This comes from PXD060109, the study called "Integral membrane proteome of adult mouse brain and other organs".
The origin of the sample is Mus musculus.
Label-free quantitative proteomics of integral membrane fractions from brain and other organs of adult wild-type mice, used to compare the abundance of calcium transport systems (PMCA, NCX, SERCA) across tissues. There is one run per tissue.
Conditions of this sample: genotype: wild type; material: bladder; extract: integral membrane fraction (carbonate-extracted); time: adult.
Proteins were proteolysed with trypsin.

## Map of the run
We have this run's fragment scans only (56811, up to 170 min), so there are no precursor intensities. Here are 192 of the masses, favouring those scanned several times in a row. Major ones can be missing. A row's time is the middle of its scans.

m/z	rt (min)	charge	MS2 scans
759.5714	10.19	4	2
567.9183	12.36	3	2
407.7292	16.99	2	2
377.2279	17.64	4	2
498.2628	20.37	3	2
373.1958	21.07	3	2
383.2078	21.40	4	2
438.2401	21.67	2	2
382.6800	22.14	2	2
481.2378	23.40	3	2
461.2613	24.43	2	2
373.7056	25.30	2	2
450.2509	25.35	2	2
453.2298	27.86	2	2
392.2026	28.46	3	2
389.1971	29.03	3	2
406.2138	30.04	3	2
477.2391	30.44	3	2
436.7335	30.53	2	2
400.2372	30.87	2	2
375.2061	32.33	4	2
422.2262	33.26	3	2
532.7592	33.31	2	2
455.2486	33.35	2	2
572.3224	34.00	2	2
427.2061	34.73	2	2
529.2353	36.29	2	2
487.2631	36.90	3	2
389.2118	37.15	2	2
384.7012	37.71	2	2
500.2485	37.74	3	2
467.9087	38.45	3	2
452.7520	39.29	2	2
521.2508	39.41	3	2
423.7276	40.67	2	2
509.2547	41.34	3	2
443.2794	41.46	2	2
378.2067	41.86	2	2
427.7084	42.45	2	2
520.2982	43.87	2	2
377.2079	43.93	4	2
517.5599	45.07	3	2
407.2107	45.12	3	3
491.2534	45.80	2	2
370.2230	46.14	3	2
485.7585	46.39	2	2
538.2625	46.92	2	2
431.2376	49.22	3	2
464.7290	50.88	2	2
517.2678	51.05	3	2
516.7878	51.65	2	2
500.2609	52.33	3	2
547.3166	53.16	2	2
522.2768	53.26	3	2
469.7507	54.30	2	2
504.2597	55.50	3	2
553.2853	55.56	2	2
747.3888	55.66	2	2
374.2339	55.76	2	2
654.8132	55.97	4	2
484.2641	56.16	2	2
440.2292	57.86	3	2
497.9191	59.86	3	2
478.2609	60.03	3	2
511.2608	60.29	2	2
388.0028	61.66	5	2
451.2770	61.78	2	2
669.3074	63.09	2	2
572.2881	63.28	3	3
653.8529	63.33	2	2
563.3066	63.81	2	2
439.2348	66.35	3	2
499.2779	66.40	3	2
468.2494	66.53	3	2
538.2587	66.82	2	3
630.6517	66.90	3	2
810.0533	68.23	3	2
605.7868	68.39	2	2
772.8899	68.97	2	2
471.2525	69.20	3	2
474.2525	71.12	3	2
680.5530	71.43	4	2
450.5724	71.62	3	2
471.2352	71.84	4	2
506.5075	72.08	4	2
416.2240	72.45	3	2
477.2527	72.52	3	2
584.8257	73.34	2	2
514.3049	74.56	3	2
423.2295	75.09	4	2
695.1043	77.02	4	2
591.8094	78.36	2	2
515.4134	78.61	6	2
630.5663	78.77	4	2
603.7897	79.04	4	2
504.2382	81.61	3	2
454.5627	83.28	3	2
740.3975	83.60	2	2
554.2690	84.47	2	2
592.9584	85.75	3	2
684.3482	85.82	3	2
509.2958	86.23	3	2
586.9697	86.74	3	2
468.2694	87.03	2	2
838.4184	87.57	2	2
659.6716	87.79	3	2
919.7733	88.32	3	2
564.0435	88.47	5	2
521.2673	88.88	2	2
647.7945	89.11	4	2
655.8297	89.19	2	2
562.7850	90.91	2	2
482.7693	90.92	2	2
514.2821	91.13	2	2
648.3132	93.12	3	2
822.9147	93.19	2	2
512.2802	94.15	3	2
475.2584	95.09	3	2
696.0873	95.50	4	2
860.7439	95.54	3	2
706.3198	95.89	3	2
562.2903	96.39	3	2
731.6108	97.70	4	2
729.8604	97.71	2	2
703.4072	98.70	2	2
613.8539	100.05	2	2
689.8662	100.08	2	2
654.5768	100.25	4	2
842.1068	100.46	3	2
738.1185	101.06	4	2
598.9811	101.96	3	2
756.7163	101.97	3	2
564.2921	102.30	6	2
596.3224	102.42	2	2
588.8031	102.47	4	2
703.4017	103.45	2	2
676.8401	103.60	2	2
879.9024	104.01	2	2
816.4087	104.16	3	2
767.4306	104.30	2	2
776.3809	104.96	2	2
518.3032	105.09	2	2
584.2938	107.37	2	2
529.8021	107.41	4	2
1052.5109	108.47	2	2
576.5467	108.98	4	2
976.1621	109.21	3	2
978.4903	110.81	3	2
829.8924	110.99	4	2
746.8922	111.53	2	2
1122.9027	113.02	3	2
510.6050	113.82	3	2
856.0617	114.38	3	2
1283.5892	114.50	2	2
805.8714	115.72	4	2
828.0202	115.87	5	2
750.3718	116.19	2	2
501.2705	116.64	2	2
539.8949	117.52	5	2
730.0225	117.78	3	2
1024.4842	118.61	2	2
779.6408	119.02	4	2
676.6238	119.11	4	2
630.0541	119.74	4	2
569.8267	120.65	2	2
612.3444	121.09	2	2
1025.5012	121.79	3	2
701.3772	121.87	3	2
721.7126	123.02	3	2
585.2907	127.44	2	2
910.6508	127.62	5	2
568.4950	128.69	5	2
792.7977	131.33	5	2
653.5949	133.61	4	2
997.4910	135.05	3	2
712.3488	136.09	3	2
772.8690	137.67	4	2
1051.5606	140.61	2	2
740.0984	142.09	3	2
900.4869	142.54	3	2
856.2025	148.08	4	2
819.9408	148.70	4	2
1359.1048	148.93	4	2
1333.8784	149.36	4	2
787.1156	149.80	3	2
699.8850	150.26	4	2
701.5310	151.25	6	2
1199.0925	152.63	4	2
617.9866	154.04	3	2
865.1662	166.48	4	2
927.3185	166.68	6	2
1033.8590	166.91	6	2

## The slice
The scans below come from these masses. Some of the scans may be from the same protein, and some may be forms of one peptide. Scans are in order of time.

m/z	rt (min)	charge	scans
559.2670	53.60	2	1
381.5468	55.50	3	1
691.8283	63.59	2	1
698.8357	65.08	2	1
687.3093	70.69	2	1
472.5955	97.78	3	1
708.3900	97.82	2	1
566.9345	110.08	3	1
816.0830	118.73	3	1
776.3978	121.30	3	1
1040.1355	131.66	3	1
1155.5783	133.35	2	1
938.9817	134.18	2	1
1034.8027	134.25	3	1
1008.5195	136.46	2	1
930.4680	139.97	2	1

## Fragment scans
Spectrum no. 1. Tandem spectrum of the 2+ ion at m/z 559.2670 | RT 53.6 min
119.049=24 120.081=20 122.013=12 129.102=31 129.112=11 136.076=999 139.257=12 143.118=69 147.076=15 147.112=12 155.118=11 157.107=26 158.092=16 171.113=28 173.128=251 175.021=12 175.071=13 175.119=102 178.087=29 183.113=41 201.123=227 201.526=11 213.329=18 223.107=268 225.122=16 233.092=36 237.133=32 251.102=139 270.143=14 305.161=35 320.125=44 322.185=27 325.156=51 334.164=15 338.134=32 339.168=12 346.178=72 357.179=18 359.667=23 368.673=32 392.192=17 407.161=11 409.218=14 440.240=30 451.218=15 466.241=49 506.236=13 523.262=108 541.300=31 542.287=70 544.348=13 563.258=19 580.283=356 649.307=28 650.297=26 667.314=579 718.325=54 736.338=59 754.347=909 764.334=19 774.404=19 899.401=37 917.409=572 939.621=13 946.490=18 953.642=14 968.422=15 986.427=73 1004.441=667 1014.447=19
Peak annotations:
175.119 y1 +R
322.185 y2 +F
409.218 y3 +S
466.241 y4 +G
523.262 y5 +G
580.283 y6 +G
667.314 y7 +S
334.164 y7++
754.347 y8 +S
917.409 y9 +Y
1004.441 y10 +S
201.123 b2 +IS
451.218 b4 +YS
157.107 y1-H2O
158.092 y1-NH3
305.161 y2-NH3
392.192 y3-NH3
506.236 y5-NH3
563.258 y6-NH3
649.307 y7-H2O
325.156 y7-H2O++
736.338 y8-H2O
368.673 y8-H2O++
899.401 y9-H2O
986.427 y10-H2O
183.113 b2-H2O
346.178 b3-H2O
173.128 a2
147.076 SS-CO internal
175.071 SS internal
223.107 SY-CO internal
233.092 SY-H2O internal
251.102 SY internal
320.125 SYS-H2O internal
338.134 SYS internal
120.081 imm F
129.112 imm R
136.076 imm Y
Interpretation: ISYSSGGGSFR, probability 0.99

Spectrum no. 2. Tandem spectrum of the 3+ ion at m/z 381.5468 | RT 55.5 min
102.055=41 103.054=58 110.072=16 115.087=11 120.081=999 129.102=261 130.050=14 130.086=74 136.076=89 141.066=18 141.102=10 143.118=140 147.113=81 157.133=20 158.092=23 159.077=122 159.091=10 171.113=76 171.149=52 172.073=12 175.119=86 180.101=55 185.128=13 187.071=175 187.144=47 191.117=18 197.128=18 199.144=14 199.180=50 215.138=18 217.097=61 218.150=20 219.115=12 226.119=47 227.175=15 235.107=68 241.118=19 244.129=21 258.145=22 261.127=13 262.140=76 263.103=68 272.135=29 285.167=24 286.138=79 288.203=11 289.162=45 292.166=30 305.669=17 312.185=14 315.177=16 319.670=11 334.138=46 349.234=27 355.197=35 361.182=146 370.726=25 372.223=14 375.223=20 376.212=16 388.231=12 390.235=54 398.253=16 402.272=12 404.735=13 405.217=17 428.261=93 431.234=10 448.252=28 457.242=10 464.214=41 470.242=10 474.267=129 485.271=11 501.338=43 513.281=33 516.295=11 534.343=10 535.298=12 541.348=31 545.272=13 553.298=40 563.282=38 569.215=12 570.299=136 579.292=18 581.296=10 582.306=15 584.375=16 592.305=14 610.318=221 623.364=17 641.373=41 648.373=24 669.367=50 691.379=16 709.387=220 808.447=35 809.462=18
Peak annotations:
175.119 y1 +R
361.182 y3 +GE
474.267 y4 +L
285.167 b2 +RQ
398.253 b3 +L
513.281 b4 +D
570.299 b5 +G
669.367 b6 +V
158.092 y1-NH3
457.242 y4-NH3
191.117 b3-NH3++
641.373 a6
102.055 imm E
Interpretation: RQLDGVLGER, probability 0.90
Further peaks fit a co-eluting peptide: FDAVVGYKDK (3+, m/z 381.20): y1 147.113, y2 262.140, b2 263.103, b3 334.138, y3 390.235, y4 553.298, y5 610.318, y6 709.387

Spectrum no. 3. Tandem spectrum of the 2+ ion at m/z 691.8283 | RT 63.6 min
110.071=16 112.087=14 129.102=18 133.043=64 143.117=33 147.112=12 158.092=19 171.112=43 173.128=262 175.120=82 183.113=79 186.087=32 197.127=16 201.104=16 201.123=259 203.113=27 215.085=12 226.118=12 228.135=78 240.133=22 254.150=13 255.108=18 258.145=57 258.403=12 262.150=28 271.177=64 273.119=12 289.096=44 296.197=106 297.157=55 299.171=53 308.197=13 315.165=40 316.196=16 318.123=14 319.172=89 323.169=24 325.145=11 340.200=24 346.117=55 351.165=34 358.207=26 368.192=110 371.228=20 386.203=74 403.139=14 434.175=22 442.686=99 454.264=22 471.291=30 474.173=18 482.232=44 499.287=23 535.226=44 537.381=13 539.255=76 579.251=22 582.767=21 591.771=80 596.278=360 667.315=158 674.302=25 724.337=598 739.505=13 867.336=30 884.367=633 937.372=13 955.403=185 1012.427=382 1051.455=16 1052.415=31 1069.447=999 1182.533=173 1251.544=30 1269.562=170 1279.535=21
Peak annotations:
175.120 y1 +R
262.150 y2 +S
319.172 y3 +G
482.232 y4 +Y
539.255 y5 +G
596.278 y6 +G
667.315 y7 +A
724.337 y8 +G
884.367 y9 +C(+57.02)
442.686 y9++
955.403 y10 +A
1012.427 y11 +G
1069.447 y12 +G
535.226 y12++
1182.533 y13 +L
591.771 y13++
1269.562 y14 +S
201.123 b2 +IS
371.228 b4 +LG
499.287 b6 +GA
158.092 y1-NH3
579.251 y6-NH3
867.336 y9-NH3
434.175 y9-NH3++
1052.415 y12-NH3
582.767 y13-H2O++
1251.544 y14-H2O
183.113 b2-H2O
296.197 b3-H2O
173.128 a2
471.291 a6
143.117 LG-CO internal
171.112 LG internal
186.087 GGA internal
228.135 LGG internal
240.133 SLG-H2O internal
258.145 SLG internal
289.096 GAC(+57.02) internal
299.171 LGGA internal
315.165 SLGG internal
346.117 GGAC(+57.02) internal
112.087 imm R-NH3
133.043 imm C(cam)
Interpretation: ISLGGAC(+57.02)GAGGYGSR, probability 0.99

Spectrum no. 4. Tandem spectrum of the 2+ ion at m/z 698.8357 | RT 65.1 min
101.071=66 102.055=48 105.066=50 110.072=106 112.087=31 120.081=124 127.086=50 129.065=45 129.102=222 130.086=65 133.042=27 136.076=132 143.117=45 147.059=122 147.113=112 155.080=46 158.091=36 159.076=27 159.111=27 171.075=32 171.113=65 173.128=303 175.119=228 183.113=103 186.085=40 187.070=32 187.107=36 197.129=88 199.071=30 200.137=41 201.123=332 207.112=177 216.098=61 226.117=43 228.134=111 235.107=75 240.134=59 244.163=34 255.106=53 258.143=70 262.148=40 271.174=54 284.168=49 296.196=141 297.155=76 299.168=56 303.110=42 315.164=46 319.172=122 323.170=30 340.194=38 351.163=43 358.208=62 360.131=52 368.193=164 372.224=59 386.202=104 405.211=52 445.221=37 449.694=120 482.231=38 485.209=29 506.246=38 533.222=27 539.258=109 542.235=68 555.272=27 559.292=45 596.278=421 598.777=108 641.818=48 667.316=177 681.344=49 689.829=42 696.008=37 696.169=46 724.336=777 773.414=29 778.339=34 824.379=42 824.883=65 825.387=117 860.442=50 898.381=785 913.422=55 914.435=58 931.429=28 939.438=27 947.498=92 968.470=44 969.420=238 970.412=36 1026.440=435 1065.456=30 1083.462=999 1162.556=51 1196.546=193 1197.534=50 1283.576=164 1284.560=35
Relative to scan 3, the neutral mass is about 14.01 Da heavier. The peaks in common include that scan's y1, y2, y3, y4, y5, y6, y7 and y8. Moved by the same mass, divided by the ion's charge: that scan's y9 to 898.381, y9++ to 449.694, y10 to 969.420, y11 to 1026.440, y12 to 1083.462.
Peak annotations:
175.119 y1 +R
262.148 y2 +S
319.172 y3 +G
482.231 y4 +Y
539.258 y5 +G
596.278 y6 +G
667.316 y7 +A
724.336 y8 +G
898.381 y9 +C(+71.04)
449.694 y9++
969.420 y10 +A
485.209 y10++
1026.440 y11 +G
1083.462 y12 +G
542.235 y12++
1196.546 y13 +L
598.777 y13++
1283.576 y14 +S
201.123 b2 +IS
158.091 y1-NH3
1065.456 y12-H2O
183.113 b2-H2O
296.196 b3-H2O
173.128 a2
689.829 p-H2O++
101.071 GA-CO internal
129.065 GA internal
143.117 LG-CO internal
171.113 LG internal
186.085 GGA internal
228.134 LGG internal
240.134 SLG-H2O internal
258.143 SLG internal
299.168 LGGA internal
303.110 GAC(+71.04) internal
315.164 SLGG internal
360.131 GGAC(+71.04) internal
112.087 imm R-NH3
136.076 imm Y
Interpretation: ISLGGAC(+71.04)GAGGYGSR, probability 0.90

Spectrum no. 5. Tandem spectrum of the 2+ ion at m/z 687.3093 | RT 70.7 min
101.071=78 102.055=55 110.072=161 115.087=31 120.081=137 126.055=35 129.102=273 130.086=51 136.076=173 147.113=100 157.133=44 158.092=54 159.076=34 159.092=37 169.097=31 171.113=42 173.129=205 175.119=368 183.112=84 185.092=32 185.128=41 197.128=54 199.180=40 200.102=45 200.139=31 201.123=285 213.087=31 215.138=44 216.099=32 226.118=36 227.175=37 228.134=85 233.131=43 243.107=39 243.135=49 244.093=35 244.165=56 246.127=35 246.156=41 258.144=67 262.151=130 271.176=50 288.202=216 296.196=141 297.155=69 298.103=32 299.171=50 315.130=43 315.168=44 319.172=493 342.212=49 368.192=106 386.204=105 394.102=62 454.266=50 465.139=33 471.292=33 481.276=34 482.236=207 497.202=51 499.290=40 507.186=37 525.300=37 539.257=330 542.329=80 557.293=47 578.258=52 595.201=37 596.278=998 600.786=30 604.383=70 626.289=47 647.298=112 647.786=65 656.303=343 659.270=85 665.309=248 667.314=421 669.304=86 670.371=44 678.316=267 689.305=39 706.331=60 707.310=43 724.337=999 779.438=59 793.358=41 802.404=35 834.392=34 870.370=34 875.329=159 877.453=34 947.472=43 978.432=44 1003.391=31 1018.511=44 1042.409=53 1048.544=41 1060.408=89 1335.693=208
Relative to scan 3, the neutral mass is about 9.04 Da lighter. Shared peaks include scan 3's y1, y2, y3, y4, y5, y6, y7 and y8. Shifted by that mass: scan 3's y9 to 875.329, y11 to 1003.391, y12 to 1060.408.
Peak annotations:
175.119 y1 +R
262.151 y2 +S
319.172 y3 +G
482.236 y4 +Y
539.257 y5 +G
596.278 y6 +G
667.314 y7 +A
724.337 y8 +G
875.329 y9 +C(+47.98)
1003.391 y11 +GA
1060.408 y12 +G
201.123 b2 +IS
499.290 b6
707.310 b8 +C(+47.98)G
158.092 y1-NH3
706.331 y8-H2O
1042.409 y12-H2O
183.112 b2-H2O
296.196 b3-H2O
481.276 b6-H2O
173.129 a2
471.292 a6
171.113 LG internal
228.134 LGG internal
243.107 GAGG internal
258.144 SLG internal
299.171 LGGA internal
315.168 SLGG internal
136.076 imm Y
Interpretation: ISLGGAC(+47.98)GAGGYGSR, probability 0.90

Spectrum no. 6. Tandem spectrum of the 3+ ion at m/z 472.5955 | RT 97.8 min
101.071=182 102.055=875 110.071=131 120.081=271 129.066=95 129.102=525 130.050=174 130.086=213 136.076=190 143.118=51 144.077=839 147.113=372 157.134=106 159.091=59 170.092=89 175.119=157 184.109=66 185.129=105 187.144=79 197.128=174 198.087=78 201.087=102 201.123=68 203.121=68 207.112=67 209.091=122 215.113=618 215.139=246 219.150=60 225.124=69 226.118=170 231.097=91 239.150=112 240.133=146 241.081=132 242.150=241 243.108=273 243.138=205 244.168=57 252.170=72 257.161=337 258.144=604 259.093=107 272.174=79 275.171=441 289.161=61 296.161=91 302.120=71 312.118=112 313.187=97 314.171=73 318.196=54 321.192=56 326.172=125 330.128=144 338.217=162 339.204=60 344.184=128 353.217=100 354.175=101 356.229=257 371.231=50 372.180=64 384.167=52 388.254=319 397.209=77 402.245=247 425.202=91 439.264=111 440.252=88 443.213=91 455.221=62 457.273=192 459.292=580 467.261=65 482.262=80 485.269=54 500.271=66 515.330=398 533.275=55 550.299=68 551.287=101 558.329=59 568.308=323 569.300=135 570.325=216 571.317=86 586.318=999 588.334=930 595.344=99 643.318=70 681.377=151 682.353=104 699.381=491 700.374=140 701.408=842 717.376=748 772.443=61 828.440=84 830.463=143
Peak annotations:
147.113 y1 +K
275.171 y2 +Q
388.254 y3 +L
459.292 y4 +A
588.334 y5 +E
717.376 y6 +E
830.463 y7 +L
356.229 b3 +NKL
457.273 b4 +T
586.318 b5 +E
828.440 b7 +LE
129.102 y1-H2O
130.086 y1-NH3
257.161 y2-H2O
258.144 y2-NH3
371.231 y3-NH3
570.325 y5-H2O
226.118 b2-NH3
338.217 b3-H2O
339.204 b3-NH3
439.264 b4-H2O
440.252 b4-NH3
568.308 b5-H2O
296.161 EAL-H2O internal
312.118 EEA-H2O internal
313.187 ALQ internal
314.171 EAL internal
330.128 EEA internal
443.213 LEEA internal
101.071 imm Q
102.055 imm E
Interpretation: NKLTELEEALQK, probability 0.99

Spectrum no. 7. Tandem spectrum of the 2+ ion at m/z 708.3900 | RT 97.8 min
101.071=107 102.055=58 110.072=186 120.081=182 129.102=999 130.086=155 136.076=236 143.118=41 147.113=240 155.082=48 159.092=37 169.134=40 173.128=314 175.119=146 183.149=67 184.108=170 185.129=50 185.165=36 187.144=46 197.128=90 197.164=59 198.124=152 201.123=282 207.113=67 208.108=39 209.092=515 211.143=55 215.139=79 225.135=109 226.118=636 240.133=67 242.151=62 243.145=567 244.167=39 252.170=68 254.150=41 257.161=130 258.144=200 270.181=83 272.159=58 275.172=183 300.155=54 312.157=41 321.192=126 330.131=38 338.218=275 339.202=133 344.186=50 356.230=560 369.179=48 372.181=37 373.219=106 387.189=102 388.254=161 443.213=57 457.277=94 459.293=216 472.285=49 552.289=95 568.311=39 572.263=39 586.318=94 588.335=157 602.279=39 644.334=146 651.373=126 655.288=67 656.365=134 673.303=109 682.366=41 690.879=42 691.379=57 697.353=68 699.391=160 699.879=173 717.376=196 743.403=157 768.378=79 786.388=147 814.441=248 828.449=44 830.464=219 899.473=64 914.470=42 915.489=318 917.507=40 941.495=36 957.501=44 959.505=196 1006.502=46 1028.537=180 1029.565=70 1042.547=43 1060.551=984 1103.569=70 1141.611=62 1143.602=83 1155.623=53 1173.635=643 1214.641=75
Same neutral mass as scan 6, in a different charge state and at about the same time. The peaks in common include scan 6's b7, y1, y2, y3, y4, y5, y6 and y7.
Peak annotations:
147.113 y1 +K
275.172 y2 +Q
388.254 y3 +L
459.293 y4 +A
588.335 y5 +E
717.376 y6 +E
830.464 y7 +L
959.505 y8 +E
1060.551 y9 +T
1173.635 y10 +L
651.373 y11++ +K
243.145 b2 +NK
356.230 b3 +L
457.277 b4 +T
586.318 b5 +E
828.449 b7 +LE
1141.611 b10 +EAL
129.102 y1-H2O
130.086 y1-NH3
257.161 y2-H2O
258.144 y2-NH3
941.495 y8-H2O
1042.547 y9-H2O
1155.623 y10-H2O
225.135 b2-H2O
226.118 b2-NH3
338.218 b3-H2O
339.202 b3-NH3
568.311 b5-H2O
699.879 p-NH3++
185.129 AL internal
187.144 LT-CO internal
197.128 LT-H2O internal
215.139 LT internal
242.151 LQ internal
330.131 EEA internal
443.213 LEEA internal
101.071 imm Q
102.055 imm E
Interpretation: NKLTELEEALQK, probability 0.99

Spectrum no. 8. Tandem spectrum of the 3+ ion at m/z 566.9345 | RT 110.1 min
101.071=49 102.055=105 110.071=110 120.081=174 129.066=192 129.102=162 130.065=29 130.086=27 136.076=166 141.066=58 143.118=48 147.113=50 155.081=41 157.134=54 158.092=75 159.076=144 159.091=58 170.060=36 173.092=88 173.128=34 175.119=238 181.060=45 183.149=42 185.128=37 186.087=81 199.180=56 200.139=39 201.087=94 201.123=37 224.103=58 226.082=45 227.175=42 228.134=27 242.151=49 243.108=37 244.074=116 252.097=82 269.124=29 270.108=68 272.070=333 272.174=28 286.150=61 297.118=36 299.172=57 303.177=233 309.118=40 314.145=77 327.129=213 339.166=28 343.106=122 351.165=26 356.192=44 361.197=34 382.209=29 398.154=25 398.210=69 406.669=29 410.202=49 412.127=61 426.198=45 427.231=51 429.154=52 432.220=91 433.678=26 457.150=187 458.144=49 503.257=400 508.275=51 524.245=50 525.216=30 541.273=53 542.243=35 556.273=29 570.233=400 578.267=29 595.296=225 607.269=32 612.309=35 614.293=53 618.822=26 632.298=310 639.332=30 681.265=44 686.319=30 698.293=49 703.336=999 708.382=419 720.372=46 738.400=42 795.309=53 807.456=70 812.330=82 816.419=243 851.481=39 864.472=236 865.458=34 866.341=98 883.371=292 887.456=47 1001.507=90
Peak annotations:
175.119 y1 +R
303.177 y2 +Q
432.220 y3 +E
503.257 y4 +A
632.298 y5 +E
703.336 y6 +A
816.419 y7 +I
887.456 y8 +A
1001.507 y9 +N
272.070 b2 +(-17.03)-QC(+57.02)
343.106 b3 +A
457.150 b4 +N
570.233 b5 +L
698.293 b6 +Q
812.330 b7 +N
883.371 b8 +A
158.092 y1-NH3
286.150 y2-NH3
614.293 y5-H2O
556.273 y10-H2O++
681.265 b6-NH3
795.309 b7-NH3
866.341 b8-NH3
244.074 a2
429.154 a4
157.134 AI-CO internal
173.092 AE-CO internal
185.128 AI internal
186.087 AN internal
200.139 NL-CO internal
201.087 AE internal
228.134 NL internal
242.151 LQ internal
243.108 QN internal
299.172 ANL internal
314.145 QNA internal
356.192 NLQ internal
427.231 ANLQ internal
101.071 imm Q
102.055 imm E
Interpretation: (-17.03)-QC(+57.02)ANLQNAIAEAEQR, probability 0.99

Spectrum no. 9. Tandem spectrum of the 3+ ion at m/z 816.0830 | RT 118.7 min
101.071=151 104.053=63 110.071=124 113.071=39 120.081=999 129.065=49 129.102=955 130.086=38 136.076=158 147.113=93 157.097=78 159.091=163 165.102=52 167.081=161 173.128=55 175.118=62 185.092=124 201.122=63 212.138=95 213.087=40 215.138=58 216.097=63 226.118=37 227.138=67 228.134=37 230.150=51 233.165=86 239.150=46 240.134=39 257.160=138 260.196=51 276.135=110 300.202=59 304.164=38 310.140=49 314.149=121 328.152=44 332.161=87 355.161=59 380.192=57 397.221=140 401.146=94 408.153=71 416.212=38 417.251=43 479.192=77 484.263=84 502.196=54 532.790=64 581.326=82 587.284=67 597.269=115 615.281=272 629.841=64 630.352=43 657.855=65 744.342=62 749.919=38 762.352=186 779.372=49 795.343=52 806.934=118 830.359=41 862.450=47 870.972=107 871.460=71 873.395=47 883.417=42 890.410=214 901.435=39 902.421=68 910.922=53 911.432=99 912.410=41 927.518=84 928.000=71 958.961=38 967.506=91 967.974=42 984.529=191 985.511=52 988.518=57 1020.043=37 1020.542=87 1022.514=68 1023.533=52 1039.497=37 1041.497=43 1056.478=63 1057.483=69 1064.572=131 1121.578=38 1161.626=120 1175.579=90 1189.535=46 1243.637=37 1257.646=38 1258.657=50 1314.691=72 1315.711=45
Peak annotations:
147.113 y1 +K
260.196 y2 +L
1314.691 y12
657.855 y12++
749.919 y14++ +AI
806.934 y15++ +N
870.972 y16++ +Q
927.518 y17++ +L
984.529 y18++ +N
1020.043 y19++ +A
257.160 b2 +KQ
408.153 b3 +C(+47.98)
479.192 b4 +A
129.102 y1-H2O
130.086 y1-NH3
862.450 y16-NH3++
239.150 b2-H2O
240.134 b2-NH3
120.081 b2-H2O++
101.071 imm Q
1020.542 y19++ 13C
Interpretation: KQC(+47.98)ANLQNAIAEAEQRGELALK, probability 0.40; or another sequence or form, probability 0.60

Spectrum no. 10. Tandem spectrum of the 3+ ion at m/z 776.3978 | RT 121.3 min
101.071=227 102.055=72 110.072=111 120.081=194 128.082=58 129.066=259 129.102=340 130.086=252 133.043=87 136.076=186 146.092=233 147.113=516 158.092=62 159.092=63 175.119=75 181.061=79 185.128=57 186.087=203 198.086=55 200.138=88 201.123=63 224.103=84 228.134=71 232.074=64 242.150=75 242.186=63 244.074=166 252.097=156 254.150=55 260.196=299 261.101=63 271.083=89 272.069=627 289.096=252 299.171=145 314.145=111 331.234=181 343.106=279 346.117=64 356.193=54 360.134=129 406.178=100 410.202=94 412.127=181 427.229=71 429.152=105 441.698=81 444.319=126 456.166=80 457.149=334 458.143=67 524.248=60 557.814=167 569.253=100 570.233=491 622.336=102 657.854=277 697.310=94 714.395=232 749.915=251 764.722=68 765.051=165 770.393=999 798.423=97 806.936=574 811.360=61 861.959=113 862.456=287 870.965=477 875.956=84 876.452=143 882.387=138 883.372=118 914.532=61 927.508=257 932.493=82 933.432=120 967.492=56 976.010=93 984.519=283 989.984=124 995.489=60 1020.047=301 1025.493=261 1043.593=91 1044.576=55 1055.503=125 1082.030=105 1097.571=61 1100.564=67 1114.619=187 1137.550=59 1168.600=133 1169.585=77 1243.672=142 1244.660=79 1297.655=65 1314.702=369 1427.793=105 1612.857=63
Peak annotations:
147.113 y1 +K
260.196 y2 +L
331.234 y3 +A
444.319 y4 +L
1043.593 y9
1114.619 y10 +A
557.814 y10++
1243.672 y11 +E
622.336 y11++
1314.702 y12 +A
657.854 y12++
1427.793 y13 +I
714.395 y13++
749.915 y14++ +A
1612.857 y15 +N
806.936 y15++
870.965 y16++ +Q
927.508 y17++ +L
1020.047 y19++ +AN
289.096 b2 +QC(+57.02)
360.134 b3 +A
129.102 y1-H2O
130.086 y1-NH3
242.186 y2-H2O
798.423 y15-NH3++
861.959 y16-H2O++
862.456 y16-NH3++
976.010 y18-NH3++
271.083 b2-H2O
272.069 b2-NH3
343.106 b3-NH3
456.166 b4-H2O
457.149 b4-NH3
569.253 b5-H2O
570.233 b5-NH3
697.310 b6-H2O
882.387 b8-H2O
883.372 b8-NH3
933.432 b17-H2O++
1025.493 b19-H2O++
1082.030 b20-H2O++
101.071 a1
261.101 a2
770.393 p-H2O+++
158.092 AN-CO internal
185.128 AI internal
186.087 AN internal
200.138 NL-CO internal
228.134 NL internal
232.074 C(+57.02)A internal
242.150 LQ internal
299.171 ANL internal
314.145 QNA internal
346.117 C(+57.02)AN internal
356.193 NLQ internal
427.229 ANLQ internal
102.055 imm E
133.043 imm C(cam)
Interpretation: QC(+57.02)ANLQNAIAEAEQRGELALK, probability 0.99

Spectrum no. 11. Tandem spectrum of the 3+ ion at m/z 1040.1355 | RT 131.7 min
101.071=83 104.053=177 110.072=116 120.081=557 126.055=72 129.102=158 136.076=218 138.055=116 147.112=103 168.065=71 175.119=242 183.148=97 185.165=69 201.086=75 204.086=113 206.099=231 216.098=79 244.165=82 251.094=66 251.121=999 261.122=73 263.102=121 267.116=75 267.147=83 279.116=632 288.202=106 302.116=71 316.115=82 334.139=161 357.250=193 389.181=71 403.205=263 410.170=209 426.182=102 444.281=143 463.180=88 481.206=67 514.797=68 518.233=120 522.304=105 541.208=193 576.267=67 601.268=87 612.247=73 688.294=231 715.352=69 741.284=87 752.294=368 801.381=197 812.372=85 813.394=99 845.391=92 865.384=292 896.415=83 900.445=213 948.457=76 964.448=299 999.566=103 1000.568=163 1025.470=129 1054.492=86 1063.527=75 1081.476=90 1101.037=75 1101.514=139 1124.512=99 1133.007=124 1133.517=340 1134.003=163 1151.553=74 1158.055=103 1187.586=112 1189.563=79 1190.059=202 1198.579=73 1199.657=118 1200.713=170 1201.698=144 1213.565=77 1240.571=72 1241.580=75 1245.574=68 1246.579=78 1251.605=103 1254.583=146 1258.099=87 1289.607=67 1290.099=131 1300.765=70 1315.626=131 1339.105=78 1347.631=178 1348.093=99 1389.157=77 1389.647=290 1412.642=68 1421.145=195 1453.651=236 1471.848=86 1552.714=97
Peak annotations:
175.119 y1 +R
403.205 y3 +NN
518.233 y4 +D
752.294 y6 +SM(+15.99)
865.384 y7 +L
964.448 y8 +V
1063.527 y9 +V
1251.605 y11 +TS
1453.651 y13 +SD
1552.714 y14 +V
845.391 y15++ +H
1025.470 y18++ +MQT
1133.007 y20++ +SQ
1189.563 y21++ +L
1289.607 y23++ +AE
279.116 b2 +MF
426.182 b3 +F
541.208 b4 +D
612.247 b5 +A
741.284 b6 +E
601.268 y5-CH4SO
801.381 y7-CH4SO
1133.517 y10-NH3
813.394 y15-CH4SO++
1124.512 y20-NH3++
1245.574 y22-NH3++
251.121 a2
201.086 AE internal
216.098 SQ internal
263.102 FD internal
316.115 DAE internal
334.139 FDA internal
410.170 FFD internal
463.180 FDAE internal
481.206 FFDA internal
101.071 imm Q
104.053 imm M
110.072 imm H
120.081 imm F
1190.059 y21++ 13C
1290.099 y23++ 13C
Interpretation: MFFDAELSQMQTHVSDTSVVLSM(+15.99)DNNR, probability 0.99

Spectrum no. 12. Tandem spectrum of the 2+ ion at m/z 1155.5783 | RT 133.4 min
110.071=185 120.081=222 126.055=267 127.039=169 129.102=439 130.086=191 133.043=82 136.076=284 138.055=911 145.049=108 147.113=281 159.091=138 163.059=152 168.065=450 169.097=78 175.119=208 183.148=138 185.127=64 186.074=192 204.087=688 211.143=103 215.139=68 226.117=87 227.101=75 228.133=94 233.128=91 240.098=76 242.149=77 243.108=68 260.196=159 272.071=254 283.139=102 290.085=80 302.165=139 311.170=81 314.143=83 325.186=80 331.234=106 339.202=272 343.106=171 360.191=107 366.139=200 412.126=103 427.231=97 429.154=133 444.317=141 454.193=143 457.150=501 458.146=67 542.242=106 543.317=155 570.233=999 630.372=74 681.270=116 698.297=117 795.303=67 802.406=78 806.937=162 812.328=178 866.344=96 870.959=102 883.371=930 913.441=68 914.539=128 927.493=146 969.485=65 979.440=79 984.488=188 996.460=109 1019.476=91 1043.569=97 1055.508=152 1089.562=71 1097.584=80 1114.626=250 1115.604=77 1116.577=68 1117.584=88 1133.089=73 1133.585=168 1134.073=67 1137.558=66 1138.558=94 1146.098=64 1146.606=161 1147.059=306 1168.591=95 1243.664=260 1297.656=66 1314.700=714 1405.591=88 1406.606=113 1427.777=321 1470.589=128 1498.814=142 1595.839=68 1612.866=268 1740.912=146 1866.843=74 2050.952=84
Against scan 10, the neutral mass is about 17.03 Da lighter. Recurring here: scan 10's y10, y11, y12, y13, y15, y15++, y16++ and y17++. Shifted by that mass: scan 10's b2 to 272.071, b3 to 343.106.
Peak annotations:
147.113 y1 +K
260.196 y2 +L
331.234 y3 +A
444.317 y4 +L
630.372 y6 +GE
914.539 y8 +QR
1043.569 y9 +E
1114.626 y10 +A
1243.664 y11 +E
1314.700 y12 +A
1427.777 y13 +I
1498.814 y14 +A
1612.866 y15 +N
806.937 y15++
1740.912 y16 +Q
870.959 y16++
927.493 y17++ +L
272.071 b2 +(-17.03)-QC(+57.02)
343.106 b3 +A
457.150 b4 +N
570.233 b5 +L
698.297 b6 +Q
812.328 b7 +N
883.371 b8 +A
996.460 b9 +I
1866.843 b17
2050.952 b19 +LA
129.102 y1-H2O
130.086 y1-NH3
1097.584 y10-NH3
1297.656 y12-NH3
1595.839 y15-NH3
681.270 b6-NH3
795.303 b7-NH3
866.344 b8-NH3
979.440 b9-NH3
429.154 a4
1147.059 p-NH3++
185.127 AI internal
228.133 NL internal
242.149 LQ internal
243.108 QN internal
314.143 QNA internal
427.231 ANLQ internal
133.043 imm C(cam)
Interpretation: (-17.03)-QC(+57.02)ANLQNAIAEAEQRGELALK, probability 0.99

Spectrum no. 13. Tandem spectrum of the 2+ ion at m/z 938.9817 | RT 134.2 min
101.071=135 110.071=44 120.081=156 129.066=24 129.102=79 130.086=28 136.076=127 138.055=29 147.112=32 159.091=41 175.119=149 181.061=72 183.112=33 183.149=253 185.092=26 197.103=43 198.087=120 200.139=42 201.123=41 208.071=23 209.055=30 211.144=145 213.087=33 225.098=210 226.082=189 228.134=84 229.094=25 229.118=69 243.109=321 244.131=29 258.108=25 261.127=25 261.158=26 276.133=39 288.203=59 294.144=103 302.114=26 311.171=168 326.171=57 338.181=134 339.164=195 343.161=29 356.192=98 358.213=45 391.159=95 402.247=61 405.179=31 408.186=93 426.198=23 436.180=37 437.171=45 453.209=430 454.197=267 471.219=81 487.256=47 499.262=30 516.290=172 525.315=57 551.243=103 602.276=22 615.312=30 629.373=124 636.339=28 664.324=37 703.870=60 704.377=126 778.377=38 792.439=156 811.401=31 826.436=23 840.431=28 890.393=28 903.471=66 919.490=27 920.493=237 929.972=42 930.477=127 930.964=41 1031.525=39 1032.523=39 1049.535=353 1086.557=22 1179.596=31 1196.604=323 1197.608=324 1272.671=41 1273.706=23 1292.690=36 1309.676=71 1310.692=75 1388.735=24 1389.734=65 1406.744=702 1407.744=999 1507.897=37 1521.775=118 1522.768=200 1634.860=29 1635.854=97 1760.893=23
Peak annotations:
175.119 y1 +R
288.203 y2 +L
402.247 y3 +N
516.290 y4 +N
629.373 y5 +I
792.439 y6 +Y
920.493 y7 +Q
1049.535 y8 +E
1196.604 y9 +F
1309.676 y10 +L
1406.744 y11 +P
703.870 y11++
1521.775 y12 +D
1634.860 y13 +L
243.109 b2 +QN
356.192 b3 +L
471.219 b4 +D
499.262 y4-NH3
903.471 y7-NH3
1031.525 y8-H2O
1032.523 y8-NH3
1388.735 y11-H2O
225.098 b2-H2O
226.082 b2-NH3
338.181 b3-H2O
339.164 b3-NH3
453.209 b4-H2O
454.197 b4-NH3
551.243 b5-NH3
664.324 b6-NH3
811.401 b7-NH3
101.071 a1
929.972 p-H2O++
930.477 p-NH3++
183.149 PL-CO internal
185.092 DP-CO internal
200.139 NL-CO internal
201.123 LD-CO internal
211.144 PL internal
213.087 DP internal
228.134 NL internal
229.094 NN internal
229.118 LD internal
258.108 EQ internal
261.158 LF internal
326.171 LDP internal
343.161 NLD internal
358.213 PLF internal
405.179 FEQ internal
487.256 PLFE internal
615.312 PLFEQ internal
778.377 PLFEQY internal
120.081 imm F
136.076 imm Y
1197.608 y9 13C
1407.744 y11 13C
1522.768 y12 13C
Interpretation: QNLDPLFEQYINNLR, probability 0.99

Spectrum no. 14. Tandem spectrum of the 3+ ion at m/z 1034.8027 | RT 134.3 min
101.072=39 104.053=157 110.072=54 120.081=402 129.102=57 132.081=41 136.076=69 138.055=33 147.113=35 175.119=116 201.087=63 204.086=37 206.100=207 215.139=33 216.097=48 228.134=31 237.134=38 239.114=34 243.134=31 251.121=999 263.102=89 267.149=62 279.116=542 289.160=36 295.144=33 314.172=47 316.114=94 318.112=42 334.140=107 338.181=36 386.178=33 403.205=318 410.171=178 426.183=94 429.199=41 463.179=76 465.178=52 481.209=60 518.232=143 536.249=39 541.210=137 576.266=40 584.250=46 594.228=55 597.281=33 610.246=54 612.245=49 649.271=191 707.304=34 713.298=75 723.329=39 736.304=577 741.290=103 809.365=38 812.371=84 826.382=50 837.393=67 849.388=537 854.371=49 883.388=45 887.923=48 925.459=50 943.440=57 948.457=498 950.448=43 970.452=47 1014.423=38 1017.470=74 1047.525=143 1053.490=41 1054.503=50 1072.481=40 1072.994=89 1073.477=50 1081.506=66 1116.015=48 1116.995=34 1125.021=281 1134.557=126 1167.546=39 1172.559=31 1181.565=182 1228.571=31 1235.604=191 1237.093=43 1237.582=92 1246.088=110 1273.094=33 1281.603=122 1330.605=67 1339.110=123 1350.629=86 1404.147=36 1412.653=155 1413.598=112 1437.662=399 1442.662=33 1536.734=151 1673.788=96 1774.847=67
Relative to scan 11, this peptide measures about 16.00 Da lighter. Shared peaks include scan 11's b2, b3, b4, b5, b6, y1, y3 and y4. Moved by the same mass: that scan's y6 to 736.304, y7 to 849.388, y8 to 948.457, y9 to 1047.525, y11 to 1235.604.
Peak annotations:
175.119 y1 +R
289.160 y2 +N
403.205 y3 +N
518.232 y4 +D
649.271 y5 +M
736.304 y6 +S
849.388 y7 +L
948.457 y8 +V
1047.525 y9 +V
1134.557 y10 +S
1235.604 y11 +T
1350.629 y12 +D
1437.662 y13 +S
1536.734 y14 +V
1673.788 y15 +H
837.393 y15++
1774.847 y16 +T
887.923 y16++
1017.470 y18++ +MQ
1081.506 y19++ +Q
1125.021 y20++ +S
1181.565 y21++ +L
1246.088 y22++ +E
1281.603 y23++ +A
1339.110 y24++ +D
1412.653 y25++ +F
279.116 b2 +MF
426.183 b3 +F
541.210 b4 +D
612.245 b5 +A
741.290 b6 +E
854.371 b7 +L
386.178 y3-NH3
943.440 y17-NH3++
1072.994 y19-NH3++
1116.015 y20-H2O++
1172.559 y21-H2O++
1273.094 y23-NH3++
1330.605 y24-NH3++
1404.147 y25-NH3++
251.121 a2
584.250 a5
713.298 a6
826.382 a7
201.087 AE internal
215.139 EL-CO internal
216.097 SQ internal
237.134 HV internal
239.114 TH internal
243.134 EL internal
263.102 FD internal
267.149 FF-CO internal
295.144 FF internal
314.172 AEL internal
316.114 DAE internal
334.140 FDA internal
338.181 THV internal
410.171 FFD internal
429.199 DAEL internal
463.179 FDAE internal
481.209 FFDA internal
101.072 imm Q
104.053 imm M
110.072 imm H
120.081 imm F
Interpretation: MFFDAELSQMQTHVSDTSVVLSMDNNR, probability 0.99

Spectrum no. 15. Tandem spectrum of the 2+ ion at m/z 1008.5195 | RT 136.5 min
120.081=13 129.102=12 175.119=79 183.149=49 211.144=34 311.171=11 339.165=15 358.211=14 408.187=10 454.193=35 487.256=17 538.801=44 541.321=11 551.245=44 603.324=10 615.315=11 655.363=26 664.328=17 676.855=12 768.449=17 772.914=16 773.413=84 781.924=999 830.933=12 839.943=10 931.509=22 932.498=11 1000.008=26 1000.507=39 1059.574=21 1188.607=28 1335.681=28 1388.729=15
Peak annotations:
175.119 y1 +R
538.801 y8++
603.324 y9++ +E
676.855 y10++ +F
781.924 y12++ +PL
339.165 b3 +(-17.03)-QNL
454.193 b4 +D
551.245 b5 +P
664.328 b6 +L
541.321 y4-NH3
655.363 y5-NH3
768.449 y6-NH3
931.509 y7-NH3
1059.574 y8-NH3
1188.607 y9-NH3
1335.681 y10-NH3
772.914 y12-H2O++
773.413 y12-NH3++
311.171 a3
1000.008 p-NH3++
183.149 PL-CO internal
211.144 PL internal
358.211 PLF internal
487.256 PLFE internal
615.315 PLFEQ internal
120.081 imm F
1000.507 p-NH3++ 13C
Interpretation: (-17.03)-QNLDPLFEQYINNLRR, probability 0.90

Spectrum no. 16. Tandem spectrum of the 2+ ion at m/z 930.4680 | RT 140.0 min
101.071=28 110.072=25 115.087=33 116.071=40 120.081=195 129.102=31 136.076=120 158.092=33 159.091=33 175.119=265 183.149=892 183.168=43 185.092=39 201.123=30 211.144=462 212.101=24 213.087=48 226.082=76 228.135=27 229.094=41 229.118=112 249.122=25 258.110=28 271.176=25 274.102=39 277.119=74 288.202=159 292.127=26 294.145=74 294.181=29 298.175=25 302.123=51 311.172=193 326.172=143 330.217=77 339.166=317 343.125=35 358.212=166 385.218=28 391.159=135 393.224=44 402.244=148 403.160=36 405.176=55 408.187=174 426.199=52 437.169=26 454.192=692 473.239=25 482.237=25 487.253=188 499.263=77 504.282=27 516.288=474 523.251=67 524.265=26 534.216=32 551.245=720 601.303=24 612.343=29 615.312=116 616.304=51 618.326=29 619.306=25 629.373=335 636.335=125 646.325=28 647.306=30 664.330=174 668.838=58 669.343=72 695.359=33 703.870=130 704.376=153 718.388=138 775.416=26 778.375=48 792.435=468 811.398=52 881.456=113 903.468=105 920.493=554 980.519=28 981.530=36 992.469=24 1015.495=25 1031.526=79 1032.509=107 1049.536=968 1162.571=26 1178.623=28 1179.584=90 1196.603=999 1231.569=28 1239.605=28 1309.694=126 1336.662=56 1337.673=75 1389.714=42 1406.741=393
Relative to scan 13, the neutral mass is about 17.03 Da lighter. Recurring here: scan 13's y5, y6, y7, y8, y9, y10, y11 and y11++. Shifted by that mass: that scan's b2 to 226.082, b3 to 339.166, b4 to 454.192.
Peak annotations:
175.119 y1 +R
288.202 y2 +L
402.244 y3 +N
516.288 y4 +N
629.373 y5 +I
792.435 y6 +Y
920.493 y7 +Q
1049.536 y8 +E
1196.603 y9 +F
1309.694 y10 +L
1406.741 y11 +P
703.870 y11++
226.082 b2 +(-17.03)-QN
339.166 b3 +L
454.192 b4 +D
551.245 b5 +P
664.330 b6 +L
811.398 b7 +F
1231.569 b10 +EQY
158.092 y1-NH3
271.176 y2-NH3
385.218 y3-NH3
499.263 y4-NH3
612.343 y5-NH3
775.416 y6-NH3
903.468 y7-NH3
1031.526 y8-H2O
1032.509 y8-NH3
1179.584 y9-NH3
1389.714 y11-NH3
695.359 y11-NH3++
437.169 b4-NH3
534.216 b5-NH3
646.325 b6-H2O
647.306 b6-NH3
311.172 a3
426.199 a4
523.251 a5
636.335 a6
183.149 PL-CO internal
185.092 DP-CO internal
201.123 LD-CO internal
211.144 PL internal
213.087 DP internal
228.135 NL internal
229.094 NN internal
229.118 LD internal
249.122 FE-CO internal
258.110 EQ internal
277.119 FE internal
292.127 QY internal
326.172 LDP internal
358.212 PLF internal
405.176 FEQ internal
473.239 DPLF internal
487.253 PLFE internal
615.312 PLFEQ internal
778.375 PLFEQY internal
101.071 imm Q
120.081 imm F
136.076 imm Y
704.376 y11++ 13C
Interpretation: (-17.03)-QNLDPLFEQYINNLR, probability 0.99

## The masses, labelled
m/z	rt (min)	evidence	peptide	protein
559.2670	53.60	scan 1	ISYSSGGGSFR	Krt5 (or a close relative), a contaminant
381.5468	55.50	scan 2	RQLDGVLGER	Krt5 (or a close relative), a contaminant
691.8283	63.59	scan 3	ISLGGAC(+57.02)GAGGYGSR	Krt5 (or a close relative), a contaminant
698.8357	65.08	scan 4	ISLGGAC(+71.04)GAGGYGSR	Krt5 (or a close relative), a contaminant
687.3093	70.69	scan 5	ISLGGAC(+47.98)GAGGYGSR	Krt5 (or a close relative), a contaminant
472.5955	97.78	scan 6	NKLTELEEALQK	Krt5 (or a close relative), a contaminant
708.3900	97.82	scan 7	NKLTELEEALQK	Krt5 (or a close relative), a contaminant
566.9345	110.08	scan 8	(-17.03)-QC(+57.02)ANLQNAIAEAEQR	Krt5 (or a close relative), a contaminant
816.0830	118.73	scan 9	KQC(+47.98)ANLQNAIAEAEQRGELALK (only a guess)	Krt5 (or a close relative), a contaminant, if the peptide is right
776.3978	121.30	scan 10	QC(+57.02)ANLQNAIAEAEQRGELALK	Krt5 (or a close relative), a contaminant
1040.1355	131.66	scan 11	MFFDAELSQMQTHVSDTSVVLSM(+15.99)DNNR	Krt5 (or a close relative), a contaminant
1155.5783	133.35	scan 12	(-17.03)-QC(+57.02)ANLQNAIAEAEQRGELALK	Krt5 (or a close relative), a contaminant
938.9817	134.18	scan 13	QNLDPLFEQYINNLR	Krt5 (or a close relative), a contaminant
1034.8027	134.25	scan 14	MFFDAELSQMQTHVSDTSVVLSMDNNR	Krt5 (or a close relative), a contaminant
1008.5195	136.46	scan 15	(-17.03)-QNLDPLFEQYINNLRR	Krt5 (or a close relative), a contaminant
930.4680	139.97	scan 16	(-17.03)-QNLDPLFEQYINNLR	Krt5 (or a close relative), a contaminant

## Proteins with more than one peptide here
- Scans 1, 2, 3, 4, 5, 6, 7, 8, 10, 11, 12, 13, 14, 15 and 16: 9 peptides of Keratin, type II cytoskeletal 5 (Krt5, Q922U2), a common contaminant. These scans cover residues 46-60, 71-81, 207-231, 299-325, 400-420 and 424-435 of its 580 residues. Scan 9 may belong here too.